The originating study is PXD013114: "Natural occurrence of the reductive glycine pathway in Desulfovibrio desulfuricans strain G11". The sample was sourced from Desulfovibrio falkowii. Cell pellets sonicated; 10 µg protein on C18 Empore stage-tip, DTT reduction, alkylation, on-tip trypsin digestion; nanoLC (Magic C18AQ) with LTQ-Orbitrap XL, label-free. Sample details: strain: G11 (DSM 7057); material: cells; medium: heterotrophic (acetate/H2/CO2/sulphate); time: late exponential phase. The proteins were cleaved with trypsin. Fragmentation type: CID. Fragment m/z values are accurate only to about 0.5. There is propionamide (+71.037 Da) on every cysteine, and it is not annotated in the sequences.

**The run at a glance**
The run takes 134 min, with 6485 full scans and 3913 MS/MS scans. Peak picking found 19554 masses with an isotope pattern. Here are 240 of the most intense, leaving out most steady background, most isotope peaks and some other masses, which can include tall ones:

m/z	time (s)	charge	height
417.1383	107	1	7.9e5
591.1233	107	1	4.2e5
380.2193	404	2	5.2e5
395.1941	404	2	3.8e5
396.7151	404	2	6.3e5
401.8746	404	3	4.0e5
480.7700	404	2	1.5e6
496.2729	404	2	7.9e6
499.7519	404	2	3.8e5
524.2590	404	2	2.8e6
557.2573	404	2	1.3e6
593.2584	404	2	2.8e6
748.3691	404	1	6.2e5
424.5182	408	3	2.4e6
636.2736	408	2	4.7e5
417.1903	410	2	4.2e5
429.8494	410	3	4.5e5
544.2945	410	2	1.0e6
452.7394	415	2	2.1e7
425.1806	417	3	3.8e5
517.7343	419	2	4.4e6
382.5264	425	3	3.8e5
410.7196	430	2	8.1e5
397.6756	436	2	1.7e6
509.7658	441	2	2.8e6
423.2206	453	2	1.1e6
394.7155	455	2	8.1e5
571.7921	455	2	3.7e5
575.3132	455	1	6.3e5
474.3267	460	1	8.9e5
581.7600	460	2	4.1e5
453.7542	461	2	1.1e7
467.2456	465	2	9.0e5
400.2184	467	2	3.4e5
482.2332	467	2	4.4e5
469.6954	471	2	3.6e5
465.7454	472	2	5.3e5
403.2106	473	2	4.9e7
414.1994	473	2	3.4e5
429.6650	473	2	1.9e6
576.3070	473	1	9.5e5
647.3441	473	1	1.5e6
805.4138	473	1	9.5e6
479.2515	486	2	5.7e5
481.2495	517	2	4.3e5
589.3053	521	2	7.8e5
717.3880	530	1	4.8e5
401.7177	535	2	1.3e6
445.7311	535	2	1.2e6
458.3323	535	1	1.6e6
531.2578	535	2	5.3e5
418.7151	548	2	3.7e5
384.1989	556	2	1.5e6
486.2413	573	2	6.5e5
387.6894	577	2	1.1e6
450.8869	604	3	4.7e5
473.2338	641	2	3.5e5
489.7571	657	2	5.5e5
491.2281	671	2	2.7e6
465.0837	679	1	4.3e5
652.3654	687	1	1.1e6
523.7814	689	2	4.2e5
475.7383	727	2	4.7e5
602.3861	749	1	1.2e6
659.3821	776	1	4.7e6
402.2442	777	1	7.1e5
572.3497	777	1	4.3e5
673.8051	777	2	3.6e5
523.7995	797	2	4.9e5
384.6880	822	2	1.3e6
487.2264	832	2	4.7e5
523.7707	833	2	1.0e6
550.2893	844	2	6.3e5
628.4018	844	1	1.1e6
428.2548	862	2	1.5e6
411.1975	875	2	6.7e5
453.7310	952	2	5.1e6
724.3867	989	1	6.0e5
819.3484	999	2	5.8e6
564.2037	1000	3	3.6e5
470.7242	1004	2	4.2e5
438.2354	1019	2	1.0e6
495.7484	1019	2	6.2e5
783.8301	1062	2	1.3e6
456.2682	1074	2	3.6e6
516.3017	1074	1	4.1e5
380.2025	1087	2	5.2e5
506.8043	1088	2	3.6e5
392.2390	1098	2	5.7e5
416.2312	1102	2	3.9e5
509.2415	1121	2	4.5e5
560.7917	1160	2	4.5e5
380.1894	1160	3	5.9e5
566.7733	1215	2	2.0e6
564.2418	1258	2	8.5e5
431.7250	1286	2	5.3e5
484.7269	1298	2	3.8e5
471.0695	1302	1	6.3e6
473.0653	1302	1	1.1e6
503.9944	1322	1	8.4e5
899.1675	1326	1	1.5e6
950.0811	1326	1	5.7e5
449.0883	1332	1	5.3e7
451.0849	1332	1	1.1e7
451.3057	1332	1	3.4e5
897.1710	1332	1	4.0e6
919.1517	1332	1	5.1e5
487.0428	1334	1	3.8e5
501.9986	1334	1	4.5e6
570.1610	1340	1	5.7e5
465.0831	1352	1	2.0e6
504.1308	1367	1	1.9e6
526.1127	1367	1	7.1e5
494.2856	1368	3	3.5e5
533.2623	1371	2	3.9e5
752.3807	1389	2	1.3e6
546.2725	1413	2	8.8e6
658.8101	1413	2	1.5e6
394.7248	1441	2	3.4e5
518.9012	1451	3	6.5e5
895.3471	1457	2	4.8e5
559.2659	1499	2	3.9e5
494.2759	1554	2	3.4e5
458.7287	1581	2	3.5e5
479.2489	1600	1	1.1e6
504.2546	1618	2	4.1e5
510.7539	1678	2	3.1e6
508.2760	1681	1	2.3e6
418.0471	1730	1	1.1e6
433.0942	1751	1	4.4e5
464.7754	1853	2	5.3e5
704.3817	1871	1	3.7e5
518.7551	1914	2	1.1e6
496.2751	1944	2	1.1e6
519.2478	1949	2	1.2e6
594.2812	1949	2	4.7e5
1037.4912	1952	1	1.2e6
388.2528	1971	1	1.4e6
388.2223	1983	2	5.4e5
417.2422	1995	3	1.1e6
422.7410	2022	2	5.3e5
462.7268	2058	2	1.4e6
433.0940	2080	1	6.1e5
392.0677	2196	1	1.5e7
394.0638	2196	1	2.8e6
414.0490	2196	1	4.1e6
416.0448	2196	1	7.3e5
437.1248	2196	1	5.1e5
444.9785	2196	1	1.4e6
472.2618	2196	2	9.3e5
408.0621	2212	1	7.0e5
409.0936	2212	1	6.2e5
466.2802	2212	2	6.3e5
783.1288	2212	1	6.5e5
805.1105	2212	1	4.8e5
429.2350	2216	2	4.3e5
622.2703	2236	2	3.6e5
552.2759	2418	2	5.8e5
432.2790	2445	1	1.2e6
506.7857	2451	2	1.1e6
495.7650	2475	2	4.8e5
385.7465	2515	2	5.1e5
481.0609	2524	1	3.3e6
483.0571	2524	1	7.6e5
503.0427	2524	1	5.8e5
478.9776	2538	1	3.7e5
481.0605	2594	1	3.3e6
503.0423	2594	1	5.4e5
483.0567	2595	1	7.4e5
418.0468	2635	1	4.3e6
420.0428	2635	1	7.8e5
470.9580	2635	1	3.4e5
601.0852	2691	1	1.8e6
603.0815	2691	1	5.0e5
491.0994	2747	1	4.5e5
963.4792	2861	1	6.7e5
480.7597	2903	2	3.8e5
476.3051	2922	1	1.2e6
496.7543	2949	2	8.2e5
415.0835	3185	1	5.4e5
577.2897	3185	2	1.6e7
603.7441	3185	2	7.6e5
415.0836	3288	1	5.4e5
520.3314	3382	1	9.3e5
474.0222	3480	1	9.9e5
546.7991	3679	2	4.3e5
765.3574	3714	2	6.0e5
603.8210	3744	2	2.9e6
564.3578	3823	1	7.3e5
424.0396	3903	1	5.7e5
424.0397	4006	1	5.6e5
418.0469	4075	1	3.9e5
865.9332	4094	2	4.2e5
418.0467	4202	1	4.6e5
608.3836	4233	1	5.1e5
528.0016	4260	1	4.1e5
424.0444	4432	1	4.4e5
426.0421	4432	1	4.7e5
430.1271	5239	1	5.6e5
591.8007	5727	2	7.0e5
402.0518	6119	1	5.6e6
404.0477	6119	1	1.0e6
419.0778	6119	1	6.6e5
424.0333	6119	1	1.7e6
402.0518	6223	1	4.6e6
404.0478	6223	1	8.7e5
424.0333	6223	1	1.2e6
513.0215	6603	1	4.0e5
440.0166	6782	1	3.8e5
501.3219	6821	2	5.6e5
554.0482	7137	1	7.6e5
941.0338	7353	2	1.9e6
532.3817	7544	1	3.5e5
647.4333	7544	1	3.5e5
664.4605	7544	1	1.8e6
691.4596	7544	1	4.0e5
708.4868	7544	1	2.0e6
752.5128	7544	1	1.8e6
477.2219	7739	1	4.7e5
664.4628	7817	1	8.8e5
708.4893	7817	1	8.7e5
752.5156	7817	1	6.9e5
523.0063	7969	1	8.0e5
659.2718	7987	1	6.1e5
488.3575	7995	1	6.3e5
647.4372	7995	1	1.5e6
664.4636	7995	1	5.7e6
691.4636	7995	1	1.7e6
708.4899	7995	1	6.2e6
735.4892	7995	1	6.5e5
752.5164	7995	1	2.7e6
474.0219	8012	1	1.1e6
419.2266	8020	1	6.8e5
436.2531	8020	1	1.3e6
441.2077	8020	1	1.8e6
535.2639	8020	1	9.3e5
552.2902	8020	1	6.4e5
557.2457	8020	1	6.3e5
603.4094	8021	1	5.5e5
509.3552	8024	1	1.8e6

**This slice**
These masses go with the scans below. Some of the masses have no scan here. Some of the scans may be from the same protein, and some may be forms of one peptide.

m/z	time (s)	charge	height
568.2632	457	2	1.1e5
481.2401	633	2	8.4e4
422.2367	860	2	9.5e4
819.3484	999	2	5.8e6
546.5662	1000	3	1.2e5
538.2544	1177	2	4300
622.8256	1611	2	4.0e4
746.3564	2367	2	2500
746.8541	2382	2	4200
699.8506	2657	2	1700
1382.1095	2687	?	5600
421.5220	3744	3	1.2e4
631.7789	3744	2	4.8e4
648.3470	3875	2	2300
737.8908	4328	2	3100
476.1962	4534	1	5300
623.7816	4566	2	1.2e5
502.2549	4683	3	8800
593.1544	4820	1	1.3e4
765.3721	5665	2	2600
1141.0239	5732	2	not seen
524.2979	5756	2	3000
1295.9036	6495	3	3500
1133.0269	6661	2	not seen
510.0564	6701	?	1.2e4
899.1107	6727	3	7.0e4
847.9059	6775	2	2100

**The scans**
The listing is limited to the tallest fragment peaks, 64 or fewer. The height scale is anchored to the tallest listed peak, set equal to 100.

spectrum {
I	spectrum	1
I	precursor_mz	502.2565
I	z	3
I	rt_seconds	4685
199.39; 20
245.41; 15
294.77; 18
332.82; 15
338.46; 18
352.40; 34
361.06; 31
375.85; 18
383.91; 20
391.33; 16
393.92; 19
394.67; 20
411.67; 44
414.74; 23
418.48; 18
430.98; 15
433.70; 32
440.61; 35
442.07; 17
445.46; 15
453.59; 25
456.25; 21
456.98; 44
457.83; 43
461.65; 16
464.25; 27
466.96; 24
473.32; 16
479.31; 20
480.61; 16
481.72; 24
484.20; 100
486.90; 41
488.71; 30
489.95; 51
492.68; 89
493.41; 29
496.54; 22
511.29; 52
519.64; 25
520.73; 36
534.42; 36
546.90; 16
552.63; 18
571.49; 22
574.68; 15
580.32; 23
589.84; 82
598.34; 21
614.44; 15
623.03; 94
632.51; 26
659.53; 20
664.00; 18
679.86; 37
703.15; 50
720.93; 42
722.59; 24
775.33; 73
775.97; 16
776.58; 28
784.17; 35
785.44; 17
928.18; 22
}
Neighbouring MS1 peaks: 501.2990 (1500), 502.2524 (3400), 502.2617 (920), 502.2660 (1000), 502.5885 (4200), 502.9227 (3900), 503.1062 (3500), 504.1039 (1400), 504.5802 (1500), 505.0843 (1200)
Call: LQGIVSWGSGCAQK [secure, 99%]
Labelled peaks:
* 484.20 = b10-H2O 2+
* 511.29 = b5
* 679.86 = b13 2+
* 784.17 = b7
* 361.06 = y7 2+
* 493.41 = b10 2+
* 632.51 = y12 2+
* 580.32 = b11 2+ or b6-H2O
* 928.18 = b9
* 598.34 = b6
* 664.00 = y6

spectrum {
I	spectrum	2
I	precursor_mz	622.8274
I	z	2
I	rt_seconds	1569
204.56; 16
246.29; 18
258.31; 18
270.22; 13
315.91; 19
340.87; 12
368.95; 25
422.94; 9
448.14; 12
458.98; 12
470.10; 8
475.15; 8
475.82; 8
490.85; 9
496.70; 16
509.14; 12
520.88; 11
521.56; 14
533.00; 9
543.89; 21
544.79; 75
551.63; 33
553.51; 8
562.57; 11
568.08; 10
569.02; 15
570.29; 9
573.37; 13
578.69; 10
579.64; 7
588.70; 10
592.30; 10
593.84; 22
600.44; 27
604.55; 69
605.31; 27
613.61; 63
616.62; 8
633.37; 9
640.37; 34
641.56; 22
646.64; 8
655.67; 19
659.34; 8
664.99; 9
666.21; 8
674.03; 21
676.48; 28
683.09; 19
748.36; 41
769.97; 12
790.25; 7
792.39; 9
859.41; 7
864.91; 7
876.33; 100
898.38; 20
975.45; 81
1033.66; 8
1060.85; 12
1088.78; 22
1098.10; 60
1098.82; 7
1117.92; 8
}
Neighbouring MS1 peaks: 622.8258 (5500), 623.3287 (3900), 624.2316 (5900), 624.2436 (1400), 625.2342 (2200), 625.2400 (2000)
Call: GVIVQDASQAEK [secure, 99%]
Labelled peaks:
* 876.33 = y8
* 975.45 = y9
* 544.79 = y10 2+
* 613.61 = p-H2O 2+
* 748.36 = y7
* 368.95 = b4
* 898.38 = b9
* 270.22 = b3
* 633.37 = y6
* 475.15 = y4
* 859.41 = y8-NH3

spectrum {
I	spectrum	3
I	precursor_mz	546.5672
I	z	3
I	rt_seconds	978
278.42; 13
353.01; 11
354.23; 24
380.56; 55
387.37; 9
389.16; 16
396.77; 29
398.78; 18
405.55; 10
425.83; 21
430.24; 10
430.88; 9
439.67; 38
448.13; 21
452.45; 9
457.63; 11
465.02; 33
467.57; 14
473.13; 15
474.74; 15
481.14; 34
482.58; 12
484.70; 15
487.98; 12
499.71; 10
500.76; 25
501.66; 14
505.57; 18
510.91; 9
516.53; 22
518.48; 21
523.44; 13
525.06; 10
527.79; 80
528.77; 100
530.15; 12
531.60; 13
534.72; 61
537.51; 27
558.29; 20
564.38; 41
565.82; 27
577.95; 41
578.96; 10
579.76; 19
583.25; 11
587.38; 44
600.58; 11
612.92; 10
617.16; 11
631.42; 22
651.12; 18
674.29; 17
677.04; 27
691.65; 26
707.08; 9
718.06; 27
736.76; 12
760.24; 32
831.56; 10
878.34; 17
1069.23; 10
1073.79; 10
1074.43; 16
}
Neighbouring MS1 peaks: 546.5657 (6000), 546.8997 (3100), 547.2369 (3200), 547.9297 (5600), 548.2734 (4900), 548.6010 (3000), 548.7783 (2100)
Call: DSCQGDSGGPVVCSGK [probable, 90%]
Labelled peaks:
* 528.77 = b11-H2O 2+
* 380.56 = y7 2+
* 587.38 = b12 2+
* 564.38 = y5
* 439.67 = b9 2+
* 481.14 = y10 2+
* 465.02 = y4
* 760.24 = y7
* 677.04 = b6
* 718.06 = y14 2+ or b14 2+
* 537.51 = b11 2+
* 631.42 = y13 2+
* 878.34 = b9
* 674.29 = b13 2+
* 1074.43 = b11
* 487.98 = b10 2+ or b4-NH3

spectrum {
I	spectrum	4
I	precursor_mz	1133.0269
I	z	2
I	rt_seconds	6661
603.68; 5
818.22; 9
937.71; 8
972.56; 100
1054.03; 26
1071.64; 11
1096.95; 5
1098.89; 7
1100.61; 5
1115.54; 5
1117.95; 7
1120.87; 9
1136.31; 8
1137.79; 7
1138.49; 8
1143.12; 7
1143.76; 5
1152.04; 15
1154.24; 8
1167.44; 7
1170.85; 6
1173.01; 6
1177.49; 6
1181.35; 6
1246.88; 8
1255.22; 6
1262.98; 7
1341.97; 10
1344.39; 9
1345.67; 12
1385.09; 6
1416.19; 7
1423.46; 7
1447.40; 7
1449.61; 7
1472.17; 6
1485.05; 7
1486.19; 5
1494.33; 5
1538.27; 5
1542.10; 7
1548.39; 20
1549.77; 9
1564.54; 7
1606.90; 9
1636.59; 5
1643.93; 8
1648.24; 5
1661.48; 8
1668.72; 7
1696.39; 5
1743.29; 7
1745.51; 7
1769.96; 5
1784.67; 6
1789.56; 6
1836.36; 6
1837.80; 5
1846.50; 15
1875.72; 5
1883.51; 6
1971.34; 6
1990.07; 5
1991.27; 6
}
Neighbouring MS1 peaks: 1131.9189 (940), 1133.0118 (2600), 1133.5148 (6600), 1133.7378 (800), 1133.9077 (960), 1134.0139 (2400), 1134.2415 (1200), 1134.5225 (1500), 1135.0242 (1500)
Call: SAYPGQITSNMFCAGYLEGGK [probable, 90%]
Labelled peaks:
* 972.56 = y18 2+
* 1054.03 = y19 2+
* 1548.39 = y14
* 1846.50 = y17
* 818.22 = b8
* 1661.48 = y15
* 1745.51 = b16-NH3
* 1447.40 = y13
* 1789.56 = y16
* 1875.72 = b17

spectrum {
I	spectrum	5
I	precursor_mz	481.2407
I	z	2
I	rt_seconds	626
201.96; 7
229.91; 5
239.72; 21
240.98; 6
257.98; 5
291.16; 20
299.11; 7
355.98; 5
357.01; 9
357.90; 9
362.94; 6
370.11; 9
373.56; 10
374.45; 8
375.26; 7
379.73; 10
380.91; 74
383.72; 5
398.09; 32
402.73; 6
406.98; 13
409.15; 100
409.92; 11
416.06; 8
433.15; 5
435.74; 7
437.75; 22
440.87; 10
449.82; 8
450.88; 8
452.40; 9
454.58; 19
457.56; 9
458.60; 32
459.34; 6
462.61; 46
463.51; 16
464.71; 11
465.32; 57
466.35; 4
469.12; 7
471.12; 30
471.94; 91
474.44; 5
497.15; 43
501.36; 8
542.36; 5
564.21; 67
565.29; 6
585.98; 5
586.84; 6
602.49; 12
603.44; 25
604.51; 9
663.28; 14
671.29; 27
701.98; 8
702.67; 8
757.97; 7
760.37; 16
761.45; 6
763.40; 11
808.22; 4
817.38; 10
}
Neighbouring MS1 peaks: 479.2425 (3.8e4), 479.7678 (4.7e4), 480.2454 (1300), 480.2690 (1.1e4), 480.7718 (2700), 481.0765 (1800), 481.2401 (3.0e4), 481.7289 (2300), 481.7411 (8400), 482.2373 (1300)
Against scan 3, the neutral mass is about 676.21 Da lighter. Shared peaks include that scan's y4, y5, y7 and y7 2+. Moved by the same mass: scan 3's b9 to 201.96 (b3 here), b11 to 398.09 (b5 here).
Call: SGGPVVCSGK [secure, 99%]
Labelled peaks:
* 409.15 = y8 2+
* 471.94 = p-H2O 2+
* 380.91 = y7 2+
* 564.21 = y5
* 465.32 = y4
* 497.15 = b6
* 398.09 = b5
* 671.29 = b7
* 437.75 = y9 2+
* 291.16 = y3
* 760.37 = y7
* 663.28 = y6
* 817.38 = y8
* 370.11 = a5
* 201.96 = b3
* 299.11 = b4
* 761.45 = y7 iso1
* 565.29 = y5 iso1
* 466.35 = y4 iso1

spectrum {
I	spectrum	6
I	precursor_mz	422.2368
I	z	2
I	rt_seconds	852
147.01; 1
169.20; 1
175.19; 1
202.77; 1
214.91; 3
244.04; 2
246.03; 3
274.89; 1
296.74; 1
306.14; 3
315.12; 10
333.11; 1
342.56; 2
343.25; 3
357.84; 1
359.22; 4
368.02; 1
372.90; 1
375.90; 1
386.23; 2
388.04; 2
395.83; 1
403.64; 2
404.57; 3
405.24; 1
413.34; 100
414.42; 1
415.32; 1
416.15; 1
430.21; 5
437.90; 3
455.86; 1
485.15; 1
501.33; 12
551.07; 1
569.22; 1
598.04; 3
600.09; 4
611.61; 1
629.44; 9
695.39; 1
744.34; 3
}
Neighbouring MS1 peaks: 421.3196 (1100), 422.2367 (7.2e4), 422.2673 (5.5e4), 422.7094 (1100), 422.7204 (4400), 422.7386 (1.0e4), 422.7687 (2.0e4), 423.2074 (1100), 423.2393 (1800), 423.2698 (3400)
Call: VDQAALAR [secure, 99%]
Labelled peaks:
* 413.34 = p-H2O 2+
* 501.33 = y5
* 315.12 = a3
* 629.44 = y6
* 430.21 = y4
* 359.22 = y3
* 246.03 = y2
* 214.91 = b2
* 343.25 = b3
* 744.34 = y7

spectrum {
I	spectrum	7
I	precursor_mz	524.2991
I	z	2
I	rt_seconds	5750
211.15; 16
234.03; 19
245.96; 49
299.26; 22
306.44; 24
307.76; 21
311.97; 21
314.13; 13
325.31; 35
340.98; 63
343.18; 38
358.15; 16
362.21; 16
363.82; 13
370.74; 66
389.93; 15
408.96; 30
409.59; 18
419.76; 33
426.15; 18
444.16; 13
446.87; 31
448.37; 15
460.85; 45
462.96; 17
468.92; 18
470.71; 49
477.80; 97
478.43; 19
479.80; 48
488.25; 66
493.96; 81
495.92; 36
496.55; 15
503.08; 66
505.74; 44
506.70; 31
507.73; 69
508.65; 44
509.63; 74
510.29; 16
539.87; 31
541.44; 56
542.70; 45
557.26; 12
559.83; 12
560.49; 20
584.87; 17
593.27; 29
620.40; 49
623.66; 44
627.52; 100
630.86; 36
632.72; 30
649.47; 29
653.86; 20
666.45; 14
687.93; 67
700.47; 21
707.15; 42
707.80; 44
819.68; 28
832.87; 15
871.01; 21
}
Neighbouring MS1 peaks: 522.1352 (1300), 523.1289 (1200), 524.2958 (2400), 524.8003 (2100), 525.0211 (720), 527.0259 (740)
Call: NLLFGGSLAR [probable, 90%]
Labelled peaks:
* 503.08 = y5
* 488.25 = b4
* 340.98 = b3
* 245.96 = y2
* 707.15 = y7

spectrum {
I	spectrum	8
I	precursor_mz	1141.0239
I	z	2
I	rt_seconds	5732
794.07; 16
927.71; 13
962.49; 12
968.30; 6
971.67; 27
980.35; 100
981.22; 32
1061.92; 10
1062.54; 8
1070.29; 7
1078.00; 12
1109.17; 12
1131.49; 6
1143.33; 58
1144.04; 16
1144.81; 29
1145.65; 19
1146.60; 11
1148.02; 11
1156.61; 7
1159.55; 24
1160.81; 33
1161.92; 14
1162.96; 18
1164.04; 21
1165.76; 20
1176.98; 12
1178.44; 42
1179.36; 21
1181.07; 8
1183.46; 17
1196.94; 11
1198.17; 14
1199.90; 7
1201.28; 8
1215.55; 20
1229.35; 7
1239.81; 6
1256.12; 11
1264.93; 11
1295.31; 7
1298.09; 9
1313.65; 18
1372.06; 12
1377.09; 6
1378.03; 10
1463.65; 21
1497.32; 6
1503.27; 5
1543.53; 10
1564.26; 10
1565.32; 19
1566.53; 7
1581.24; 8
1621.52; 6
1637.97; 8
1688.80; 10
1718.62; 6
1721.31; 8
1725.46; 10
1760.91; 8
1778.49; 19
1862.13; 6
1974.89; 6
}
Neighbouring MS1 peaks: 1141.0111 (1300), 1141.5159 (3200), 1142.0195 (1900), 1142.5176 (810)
Compared with scan 4, this peptide measures about 15.99 Da heavier. Moved by the same mass, divided by the ion's charge: scan 4's y13 to 1463.65, y18 2+ to 980.35, y19 2+ to 1061.92.
Call: SAYPGQITSNM(+15.99)FCAGYLEGGK [probable, 90%]
Labelled peaks:
* 980.35 = y18 2+
* 1463.65 = y13
* 1778.49 = b16
* 1313.65 = b12
* 794.07 = y8
* 1061.92 = y19 2+
* 1295.31 = b12-H2O
* 968.30 = y9

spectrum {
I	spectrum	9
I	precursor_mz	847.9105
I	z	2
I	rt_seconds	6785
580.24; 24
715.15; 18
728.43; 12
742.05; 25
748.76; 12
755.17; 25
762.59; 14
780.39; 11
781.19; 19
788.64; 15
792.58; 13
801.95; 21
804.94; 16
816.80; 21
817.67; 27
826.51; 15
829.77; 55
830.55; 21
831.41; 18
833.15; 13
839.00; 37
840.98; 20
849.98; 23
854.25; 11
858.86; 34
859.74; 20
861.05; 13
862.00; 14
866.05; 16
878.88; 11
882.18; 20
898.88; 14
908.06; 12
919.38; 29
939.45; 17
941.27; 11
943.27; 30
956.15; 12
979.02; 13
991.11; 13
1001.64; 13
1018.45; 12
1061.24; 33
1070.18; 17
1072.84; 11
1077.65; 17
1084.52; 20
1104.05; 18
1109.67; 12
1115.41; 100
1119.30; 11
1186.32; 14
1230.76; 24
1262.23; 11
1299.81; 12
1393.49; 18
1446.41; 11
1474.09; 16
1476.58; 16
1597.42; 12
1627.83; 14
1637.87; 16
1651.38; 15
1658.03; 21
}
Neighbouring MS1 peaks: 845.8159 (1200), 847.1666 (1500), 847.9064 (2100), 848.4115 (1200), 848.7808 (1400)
Call: GMIYDPEGINMDVLK [probable, 90%]
Labelled peaks:
* 1115.41 = y10
* 839.00 = p-H2O 2+
* 1230.76 = y11
* 580.24 = b5
* 1393.49 = y12
* 1637.87 = y14
* 1018.45 = y9

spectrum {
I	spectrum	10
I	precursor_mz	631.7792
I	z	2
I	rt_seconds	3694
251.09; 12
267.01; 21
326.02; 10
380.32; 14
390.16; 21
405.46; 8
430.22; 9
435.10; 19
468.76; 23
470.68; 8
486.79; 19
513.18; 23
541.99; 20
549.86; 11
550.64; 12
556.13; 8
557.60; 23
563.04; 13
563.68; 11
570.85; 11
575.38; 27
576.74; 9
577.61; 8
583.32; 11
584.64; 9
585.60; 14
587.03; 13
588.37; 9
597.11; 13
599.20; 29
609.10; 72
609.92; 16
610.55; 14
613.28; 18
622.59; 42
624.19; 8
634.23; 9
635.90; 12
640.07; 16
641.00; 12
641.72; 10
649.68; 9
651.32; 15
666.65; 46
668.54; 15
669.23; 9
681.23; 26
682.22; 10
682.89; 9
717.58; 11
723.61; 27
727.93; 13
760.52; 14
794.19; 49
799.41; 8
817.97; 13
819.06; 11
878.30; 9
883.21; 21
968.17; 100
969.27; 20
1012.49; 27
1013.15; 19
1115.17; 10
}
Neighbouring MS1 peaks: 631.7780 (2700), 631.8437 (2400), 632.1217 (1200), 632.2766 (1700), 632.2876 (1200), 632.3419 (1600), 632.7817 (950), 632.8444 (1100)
Call: M(+15.99)FCAGYLEGGK [secure, 99%]
Labelled peaks:
* 968.17 = y9
* 794.19 = y8
* 666.65 = y6
* 622.59 = p-H2O 2+
* 390.16 = y4
* 267.01 = a2
* 969.27 = y9 iso1
* 597.11 = b5

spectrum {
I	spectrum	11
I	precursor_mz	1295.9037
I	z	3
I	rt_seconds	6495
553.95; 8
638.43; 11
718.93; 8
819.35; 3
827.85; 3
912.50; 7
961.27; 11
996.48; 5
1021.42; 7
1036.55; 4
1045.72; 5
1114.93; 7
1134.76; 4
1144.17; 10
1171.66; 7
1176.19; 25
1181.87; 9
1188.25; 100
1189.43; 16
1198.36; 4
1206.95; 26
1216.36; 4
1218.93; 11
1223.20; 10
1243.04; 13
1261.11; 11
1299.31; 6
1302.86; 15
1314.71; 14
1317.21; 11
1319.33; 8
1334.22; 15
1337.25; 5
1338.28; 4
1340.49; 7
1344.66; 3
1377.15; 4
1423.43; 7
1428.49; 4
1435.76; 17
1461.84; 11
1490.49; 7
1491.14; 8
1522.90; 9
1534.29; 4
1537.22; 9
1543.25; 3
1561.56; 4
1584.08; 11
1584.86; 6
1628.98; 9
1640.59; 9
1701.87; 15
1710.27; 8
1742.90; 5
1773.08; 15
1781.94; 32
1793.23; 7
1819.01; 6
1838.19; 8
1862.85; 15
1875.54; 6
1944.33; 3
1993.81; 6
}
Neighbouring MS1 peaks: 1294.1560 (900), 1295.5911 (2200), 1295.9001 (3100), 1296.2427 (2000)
Call: SAYPGQITSNMFCAGYLEGGKDSCQGDSGGPVVCSGK via the M+2 peak [probable, 85%]
Labelled peaks:
* 1188.25 = y34 3+
* 1781.94 = y34 2+
* 1206.95 = y24 2+
* 1435.76 = y14
* 1862.85 = y19-NH3 or y35 2+
* 961.27 = y10
* 1584.08 = y30 2+
* 1640.59 = y31 2+
* 1522.90 = y15
* 1181.87 = b22 2+
* 1710.27 = b33 2+
* 1171.66 = y23 2+
* 1490.49 = y28 2+
* 819.35 = y16 2+

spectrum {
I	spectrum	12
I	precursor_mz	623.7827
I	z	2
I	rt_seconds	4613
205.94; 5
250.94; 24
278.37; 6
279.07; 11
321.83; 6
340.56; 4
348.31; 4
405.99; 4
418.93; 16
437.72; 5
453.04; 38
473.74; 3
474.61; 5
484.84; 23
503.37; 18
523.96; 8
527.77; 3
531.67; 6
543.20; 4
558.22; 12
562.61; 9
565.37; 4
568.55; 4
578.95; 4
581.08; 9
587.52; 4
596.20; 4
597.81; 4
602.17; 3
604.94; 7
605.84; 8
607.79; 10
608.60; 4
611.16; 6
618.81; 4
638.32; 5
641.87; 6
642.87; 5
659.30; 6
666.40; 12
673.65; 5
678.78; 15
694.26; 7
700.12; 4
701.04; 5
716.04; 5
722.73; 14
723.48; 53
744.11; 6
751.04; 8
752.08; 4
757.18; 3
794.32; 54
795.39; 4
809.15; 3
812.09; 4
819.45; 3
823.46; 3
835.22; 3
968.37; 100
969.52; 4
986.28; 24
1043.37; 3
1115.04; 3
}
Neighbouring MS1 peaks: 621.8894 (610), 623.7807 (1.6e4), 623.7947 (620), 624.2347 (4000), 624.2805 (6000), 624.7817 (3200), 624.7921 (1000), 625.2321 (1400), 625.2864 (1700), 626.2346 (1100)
Against scan 10, the neutral mass is about 15.99 Da lighter. Shared peaks include that scan's y6, y8 and y9. Shifted by that mass: scan 10's b5 to 581.08.
Call: MFCAGYLEGGK [secure, 99%]
Labelled peaks:
* 968.37 = y9
* 794.32 = y8
* 723.48 = y7
* 453.04 = b3
* 986.28 = b8
* 250.94 = a2
* 484.84 = y9 2+
* 503.37 = y5
* 666.40 = y6
* 558.22 = y10 2+
* 279.07 = b2
* 581.08 = b5
* 523.96 = b4
* 744.11 = b6
* 795.39 = y8 iso1
* 969.52 = y9 iso1
* 1043.37 = b9

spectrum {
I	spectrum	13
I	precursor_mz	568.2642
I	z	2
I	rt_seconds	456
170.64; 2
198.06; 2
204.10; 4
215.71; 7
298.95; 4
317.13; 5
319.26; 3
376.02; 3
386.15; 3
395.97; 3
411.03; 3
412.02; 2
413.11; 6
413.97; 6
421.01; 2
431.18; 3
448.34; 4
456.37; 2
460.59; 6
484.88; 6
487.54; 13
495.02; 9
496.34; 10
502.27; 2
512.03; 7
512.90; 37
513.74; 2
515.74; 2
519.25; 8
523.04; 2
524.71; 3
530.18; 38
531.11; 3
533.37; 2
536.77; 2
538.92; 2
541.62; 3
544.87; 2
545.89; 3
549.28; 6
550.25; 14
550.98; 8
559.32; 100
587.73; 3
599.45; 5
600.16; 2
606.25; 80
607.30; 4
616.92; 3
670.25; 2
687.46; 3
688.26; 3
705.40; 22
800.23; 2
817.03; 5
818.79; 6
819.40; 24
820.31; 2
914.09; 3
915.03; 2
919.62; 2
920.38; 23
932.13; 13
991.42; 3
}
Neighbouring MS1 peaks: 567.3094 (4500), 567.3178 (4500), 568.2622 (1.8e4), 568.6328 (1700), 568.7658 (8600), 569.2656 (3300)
Call: SGATNVSAEDGK [secure, 99%]
Labelled peaks:
* 559.32 = p-H2O 2+
* 606.25 = y6
* 530.18 = b6
* 819.40 = y8
* 920.38 = y9
* 705.40 = y7
* 496.34 = y10 2+
* 519.25 = y5
* 413.11 = b5-H2O
* 317.13 = b4
* 607.30 = y6 iso1
* 204.10 = y2
* 319.26 = y3
* 524.71 = y11 2+
* 991.42 = y10
* 531.11 = b6 iso1
* 800.23 = b9-NH3
* 600.16 = b7-NH3
* 670.25 = b8-H2O
* 820.31 = y8 iso1
* 198.06 = b3-H2O

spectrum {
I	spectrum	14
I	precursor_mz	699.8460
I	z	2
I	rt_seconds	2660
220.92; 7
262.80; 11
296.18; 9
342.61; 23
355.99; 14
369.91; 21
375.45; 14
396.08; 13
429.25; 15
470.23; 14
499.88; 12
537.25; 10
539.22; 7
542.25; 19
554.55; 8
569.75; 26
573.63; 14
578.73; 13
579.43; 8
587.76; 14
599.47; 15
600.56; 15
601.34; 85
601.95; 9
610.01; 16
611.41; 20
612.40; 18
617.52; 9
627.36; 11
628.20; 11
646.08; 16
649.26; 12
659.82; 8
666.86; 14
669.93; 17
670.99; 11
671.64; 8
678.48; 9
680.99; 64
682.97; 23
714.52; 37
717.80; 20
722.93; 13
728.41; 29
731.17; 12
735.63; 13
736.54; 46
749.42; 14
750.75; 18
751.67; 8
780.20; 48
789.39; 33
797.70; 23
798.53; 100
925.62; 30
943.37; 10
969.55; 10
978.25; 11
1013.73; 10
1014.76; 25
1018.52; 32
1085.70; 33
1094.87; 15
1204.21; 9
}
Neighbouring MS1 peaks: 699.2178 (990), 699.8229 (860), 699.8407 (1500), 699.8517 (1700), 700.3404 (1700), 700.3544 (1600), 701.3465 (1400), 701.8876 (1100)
Call: EIAAADNIPEAER [secure, 99%]
Labelled peaks:
* 798.53 = b8
* 601.34 = y5
* 714.52 = y6
* 1085.70 = y10
* 1014.76 = y9
* 375.45 = y3
* 943.37 = y8
* 296.18 = b3-H2O

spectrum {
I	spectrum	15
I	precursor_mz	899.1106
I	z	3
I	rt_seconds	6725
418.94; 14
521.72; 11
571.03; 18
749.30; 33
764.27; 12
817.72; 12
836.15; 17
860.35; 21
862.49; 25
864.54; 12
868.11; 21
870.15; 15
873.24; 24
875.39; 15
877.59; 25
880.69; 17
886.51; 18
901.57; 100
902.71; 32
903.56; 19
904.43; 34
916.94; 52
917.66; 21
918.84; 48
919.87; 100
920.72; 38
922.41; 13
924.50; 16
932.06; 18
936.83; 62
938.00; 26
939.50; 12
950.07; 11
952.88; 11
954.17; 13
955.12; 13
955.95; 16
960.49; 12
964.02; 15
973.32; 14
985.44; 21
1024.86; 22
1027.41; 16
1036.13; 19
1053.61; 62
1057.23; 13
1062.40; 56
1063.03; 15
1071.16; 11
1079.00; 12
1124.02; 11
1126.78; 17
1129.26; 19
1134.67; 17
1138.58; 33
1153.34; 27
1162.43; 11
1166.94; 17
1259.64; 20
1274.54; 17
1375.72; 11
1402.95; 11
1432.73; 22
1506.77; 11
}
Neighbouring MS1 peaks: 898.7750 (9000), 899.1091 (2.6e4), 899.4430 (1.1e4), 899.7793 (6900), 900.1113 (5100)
Call: VASISLPTSCASAGTQCLISGWGNTK via the M+1 peak [probable, 90%]
Labelled peaks:
* 919.87 = y17 2+
* 1053.61 = y20-H2O 2+
* 1062.40 = y20 2+
* 916.94 = b18 2+
* 1138.58 = b22 2+
* 749.30 = y7
* 862.49 = y8
* 860.35 = b17 2+
* 1259.64 = b13
* 1274.54 = b25 2+
* 1166.94 = b23 2+
* 1162.43 = y22 2+
* 1506.77 = y14

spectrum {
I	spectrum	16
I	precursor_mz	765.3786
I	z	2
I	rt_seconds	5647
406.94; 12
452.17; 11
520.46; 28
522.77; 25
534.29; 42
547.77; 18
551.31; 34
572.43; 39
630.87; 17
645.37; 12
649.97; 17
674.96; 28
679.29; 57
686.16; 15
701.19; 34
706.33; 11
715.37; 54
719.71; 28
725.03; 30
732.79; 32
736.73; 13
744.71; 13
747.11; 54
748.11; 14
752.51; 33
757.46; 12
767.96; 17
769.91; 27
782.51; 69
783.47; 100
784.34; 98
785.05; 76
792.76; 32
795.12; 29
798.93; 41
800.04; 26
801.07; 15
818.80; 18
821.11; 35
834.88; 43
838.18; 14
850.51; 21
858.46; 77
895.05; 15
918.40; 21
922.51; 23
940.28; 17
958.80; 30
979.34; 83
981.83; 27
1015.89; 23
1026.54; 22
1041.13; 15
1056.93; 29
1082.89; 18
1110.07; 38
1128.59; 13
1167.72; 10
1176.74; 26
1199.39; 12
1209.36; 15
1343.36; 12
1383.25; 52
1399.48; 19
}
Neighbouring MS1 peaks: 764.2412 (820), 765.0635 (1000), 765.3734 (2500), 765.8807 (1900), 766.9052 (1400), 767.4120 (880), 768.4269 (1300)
Call: SSYNVEDYGIALAK [secure, 99%]
Labelled peaks:
* 979.34 = y9
* 572.43 = y6
* 551.31 = b5
* 795.12 = b7
* 850.51 = y8
* 940.28 = b8-H2O
* 1128.59 = b10
* 1199.39 = b11
* 452.17 = b4

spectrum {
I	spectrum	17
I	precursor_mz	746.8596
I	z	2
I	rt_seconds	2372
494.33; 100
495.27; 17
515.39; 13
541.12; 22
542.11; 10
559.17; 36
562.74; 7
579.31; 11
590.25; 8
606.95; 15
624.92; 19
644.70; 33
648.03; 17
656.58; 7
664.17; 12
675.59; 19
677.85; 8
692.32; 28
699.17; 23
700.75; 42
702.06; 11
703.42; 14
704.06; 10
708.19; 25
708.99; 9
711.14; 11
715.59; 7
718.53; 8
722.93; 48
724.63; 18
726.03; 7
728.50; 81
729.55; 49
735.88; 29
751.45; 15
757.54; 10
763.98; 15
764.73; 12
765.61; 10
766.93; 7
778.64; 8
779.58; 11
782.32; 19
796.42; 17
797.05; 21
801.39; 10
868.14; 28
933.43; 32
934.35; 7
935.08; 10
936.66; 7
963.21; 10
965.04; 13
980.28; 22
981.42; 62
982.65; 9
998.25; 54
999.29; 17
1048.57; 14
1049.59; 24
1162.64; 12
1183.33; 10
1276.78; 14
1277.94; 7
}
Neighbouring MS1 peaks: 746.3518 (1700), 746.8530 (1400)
Call: TNNNDPTQIPSYK via the M+1 peak [secure, 99%]
Labelled peaks:
* 494.33 = y4
* 981.42 = b9-NH3
* 998.25 = b9
* 559.17 = b5
* 933.43 = y8
* 541.12 = b5-H2O
* 999.29 = b9 iso1
* 495.27 = y4 iso1
* 1048.57 = y9
* 1276.78 = y11
* 1162.64 = y10
* 590.25 = y5-NH3
* 1277.94 = y11 iso1
* 934.35 = y8 iso1

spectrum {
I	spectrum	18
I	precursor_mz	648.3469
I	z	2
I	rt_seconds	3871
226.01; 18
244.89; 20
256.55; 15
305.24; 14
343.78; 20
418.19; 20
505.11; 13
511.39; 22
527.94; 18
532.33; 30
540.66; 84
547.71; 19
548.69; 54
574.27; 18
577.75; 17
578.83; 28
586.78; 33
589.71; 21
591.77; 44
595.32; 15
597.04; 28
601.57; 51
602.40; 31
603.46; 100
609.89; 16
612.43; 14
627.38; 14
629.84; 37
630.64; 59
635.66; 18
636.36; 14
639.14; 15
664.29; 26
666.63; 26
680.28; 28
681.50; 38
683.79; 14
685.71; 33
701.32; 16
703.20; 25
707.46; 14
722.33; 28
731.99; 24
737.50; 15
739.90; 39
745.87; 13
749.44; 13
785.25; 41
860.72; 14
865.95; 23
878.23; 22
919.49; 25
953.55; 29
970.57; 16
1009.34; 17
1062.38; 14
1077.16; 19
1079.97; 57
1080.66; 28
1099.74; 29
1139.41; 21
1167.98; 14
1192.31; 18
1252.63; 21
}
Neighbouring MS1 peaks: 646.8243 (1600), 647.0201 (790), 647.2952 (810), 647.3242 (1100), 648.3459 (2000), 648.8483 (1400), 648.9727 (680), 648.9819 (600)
Call: LTQSYEGVLTGK [probable, 90%]
Labelled peaks:
* 591.77 = y11 2+
* 953.55 = y9
* 722.33 = b6
* 703.20 = y7
* 878.23 = b8
* 418.19 = y4
* 574.27 = y6
* 639.14 = p-H2O 2+
* 305.24 = y3

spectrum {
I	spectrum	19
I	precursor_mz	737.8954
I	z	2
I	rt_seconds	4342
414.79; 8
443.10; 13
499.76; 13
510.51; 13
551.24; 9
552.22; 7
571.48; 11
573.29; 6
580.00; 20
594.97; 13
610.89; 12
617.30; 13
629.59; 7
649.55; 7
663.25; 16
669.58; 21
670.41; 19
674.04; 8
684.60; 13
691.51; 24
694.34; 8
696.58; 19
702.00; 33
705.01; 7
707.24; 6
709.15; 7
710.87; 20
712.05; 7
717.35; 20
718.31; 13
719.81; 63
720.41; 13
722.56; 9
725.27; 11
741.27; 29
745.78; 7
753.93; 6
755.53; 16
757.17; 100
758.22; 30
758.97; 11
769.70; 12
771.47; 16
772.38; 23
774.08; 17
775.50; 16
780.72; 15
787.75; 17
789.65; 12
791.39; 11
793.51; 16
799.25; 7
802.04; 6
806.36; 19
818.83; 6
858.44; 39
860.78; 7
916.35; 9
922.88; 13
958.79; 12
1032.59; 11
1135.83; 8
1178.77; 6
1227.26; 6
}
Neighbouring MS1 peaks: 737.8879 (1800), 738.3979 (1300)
Call: SELLCTPTPITTK [secure, 99%]
Labelled peaks:
* 757.17 = y7
* 858.44 = y8
* 758.22 = y7 iso1
* 617.30 = b5
* 443.10 = b4
* 1032.59 = y9
* 916.35 = b8
* 694.34 = y12 2+
* 573.29 = y10 2+

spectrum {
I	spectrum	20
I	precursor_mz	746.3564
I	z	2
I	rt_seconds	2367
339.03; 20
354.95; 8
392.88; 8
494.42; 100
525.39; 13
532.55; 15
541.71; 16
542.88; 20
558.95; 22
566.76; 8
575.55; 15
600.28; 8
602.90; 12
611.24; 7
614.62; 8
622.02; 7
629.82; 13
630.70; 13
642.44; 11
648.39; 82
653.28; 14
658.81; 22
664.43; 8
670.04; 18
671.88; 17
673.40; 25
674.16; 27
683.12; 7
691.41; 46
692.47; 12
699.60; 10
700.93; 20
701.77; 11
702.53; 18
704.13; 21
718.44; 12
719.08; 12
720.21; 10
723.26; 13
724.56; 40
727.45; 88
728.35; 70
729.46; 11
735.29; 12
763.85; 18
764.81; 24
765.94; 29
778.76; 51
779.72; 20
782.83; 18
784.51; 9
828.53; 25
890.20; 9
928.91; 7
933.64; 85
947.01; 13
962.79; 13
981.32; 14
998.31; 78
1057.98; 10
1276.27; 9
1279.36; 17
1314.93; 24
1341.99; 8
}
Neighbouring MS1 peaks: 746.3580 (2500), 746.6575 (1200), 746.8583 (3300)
Call: TNNNDPTQIPSYK [uncertain, 45%]
Labelled peaks:
* 494.42 = y4
* 933.64 = y8
* 998.31 = b9
* 735.29 = y6
* 718.44 = y6-NH3

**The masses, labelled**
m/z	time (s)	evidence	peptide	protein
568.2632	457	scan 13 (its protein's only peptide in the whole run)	SGATNVSAEDGK	Uncharacterized protein (A0ABQ0EBD7) (rests on one peptide)
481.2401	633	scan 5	SGGPVVCSGK	PRSS1 of Bos taurus, a contaminant
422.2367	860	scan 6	VDQAALAR	(Fe-S)-binding protein (A0ABQ0E916)
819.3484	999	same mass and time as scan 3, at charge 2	DSCQGDSGGPVVCSGK	PRSS1 of Bos taurus, a contaminant
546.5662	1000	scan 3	DSCQGDSGGPVVCSGK	PRSS1 of Bos taurus, a contaminant
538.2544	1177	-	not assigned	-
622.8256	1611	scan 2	GVIVQDASQAEK	Dihydrodipicolinate reductase (A0ABQ0EA83)
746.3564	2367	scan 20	TNNNDPTQIPSYK (only a guess)	(Fe-S)-binding protein (A0ABQ0E916), if the peptide is right
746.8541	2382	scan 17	TNNNDPTQIPSYK via the M+1 peak	(Fe-S)-binding protein (A0ABQ0E916)
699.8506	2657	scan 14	EIAAADNIPEAER	Dihydrodipicolinate reductase (A0ABQ0EA83)
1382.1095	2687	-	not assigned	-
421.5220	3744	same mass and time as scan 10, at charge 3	M(+15.99)FCAGYLEGGK	PRSS1 of Bos taurus, a contaminant
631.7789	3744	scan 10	M(+15.99)FCAGYLEGGK	PRSS1 of Bos taurus, a contaminant
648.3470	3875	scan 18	LTQSYEGVLTGK	gdhA
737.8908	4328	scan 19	SELLCTPTPITTK	(Fe-S)-binding protein (A0ABQ0E916)
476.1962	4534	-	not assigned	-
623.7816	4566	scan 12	MFCAGYLEGGK	PRSS1 of Bos taurus, a contaminant
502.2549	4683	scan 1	LQGIVSWGSGCAQK	PRSS1 of Bos taurus, a contaminant
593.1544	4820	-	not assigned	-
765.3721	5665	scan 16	SSYNVEDYGIALAK	Dihydrodipicolinate reductase (A0ABQ0EA83)
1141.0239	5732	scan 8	SAYPGQITSNM(+15.99)FCAGYLEGGK	PRSS1 of Bos taurus, a contaminant
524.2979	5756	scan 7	NLLFGGSLAR	gdhA
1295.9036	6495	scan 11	SAYPGQITSNMFCAGYLEGGKDSCQGDSGGPVVCSGK via the M+2 peak	PRSS1 of Bos taurus, a contaminant
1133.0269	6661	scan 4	SAYPGQITSNMFCAGYLEGGK	PRSS1 of Bos taurus, a contaminant
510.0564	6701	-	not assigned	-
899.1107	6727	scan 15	VASISLPTSCASAGTQCLISGWGNTK via the M+1 peak	PRSS1 of Bos taurus, a contaminant
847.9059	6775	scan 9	GMIYDPEGINMDVLK	gdhA

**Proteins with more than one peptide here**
- Scans 1, 3, 4, 5, 8, 10, 11, 12 and 15: 7 peptides of Serine protease 1 (PRSS1, P00760, Bos taurus), a common contaminant. These scans cover residues 123-148 and 173-223 of its 246 residues.
- Scans 2, 14 and 16: 3 peptides of Dihydrodipicolinate reductase (Defa_22070, A0ABQ0EA83). These scans cover residues 36-47, 145-158 and 172-184 of its 340 residues.
- Scans 6, 17 and 19: 3 peptides of (Fe-S)-binding protein (Defa_16920, A0ABQ0E916). These scans cover residues 2-14, 38-45 and 77-89 of its 462 residues. Scan 20 may belong here too.
- Scans 7, 9 and 18: 3 peptides of Glutamate dehydrogenase (gdhA, A0ABQ0E7J4). These scans cover residues 183-204 and 263-277 of its 449 residues.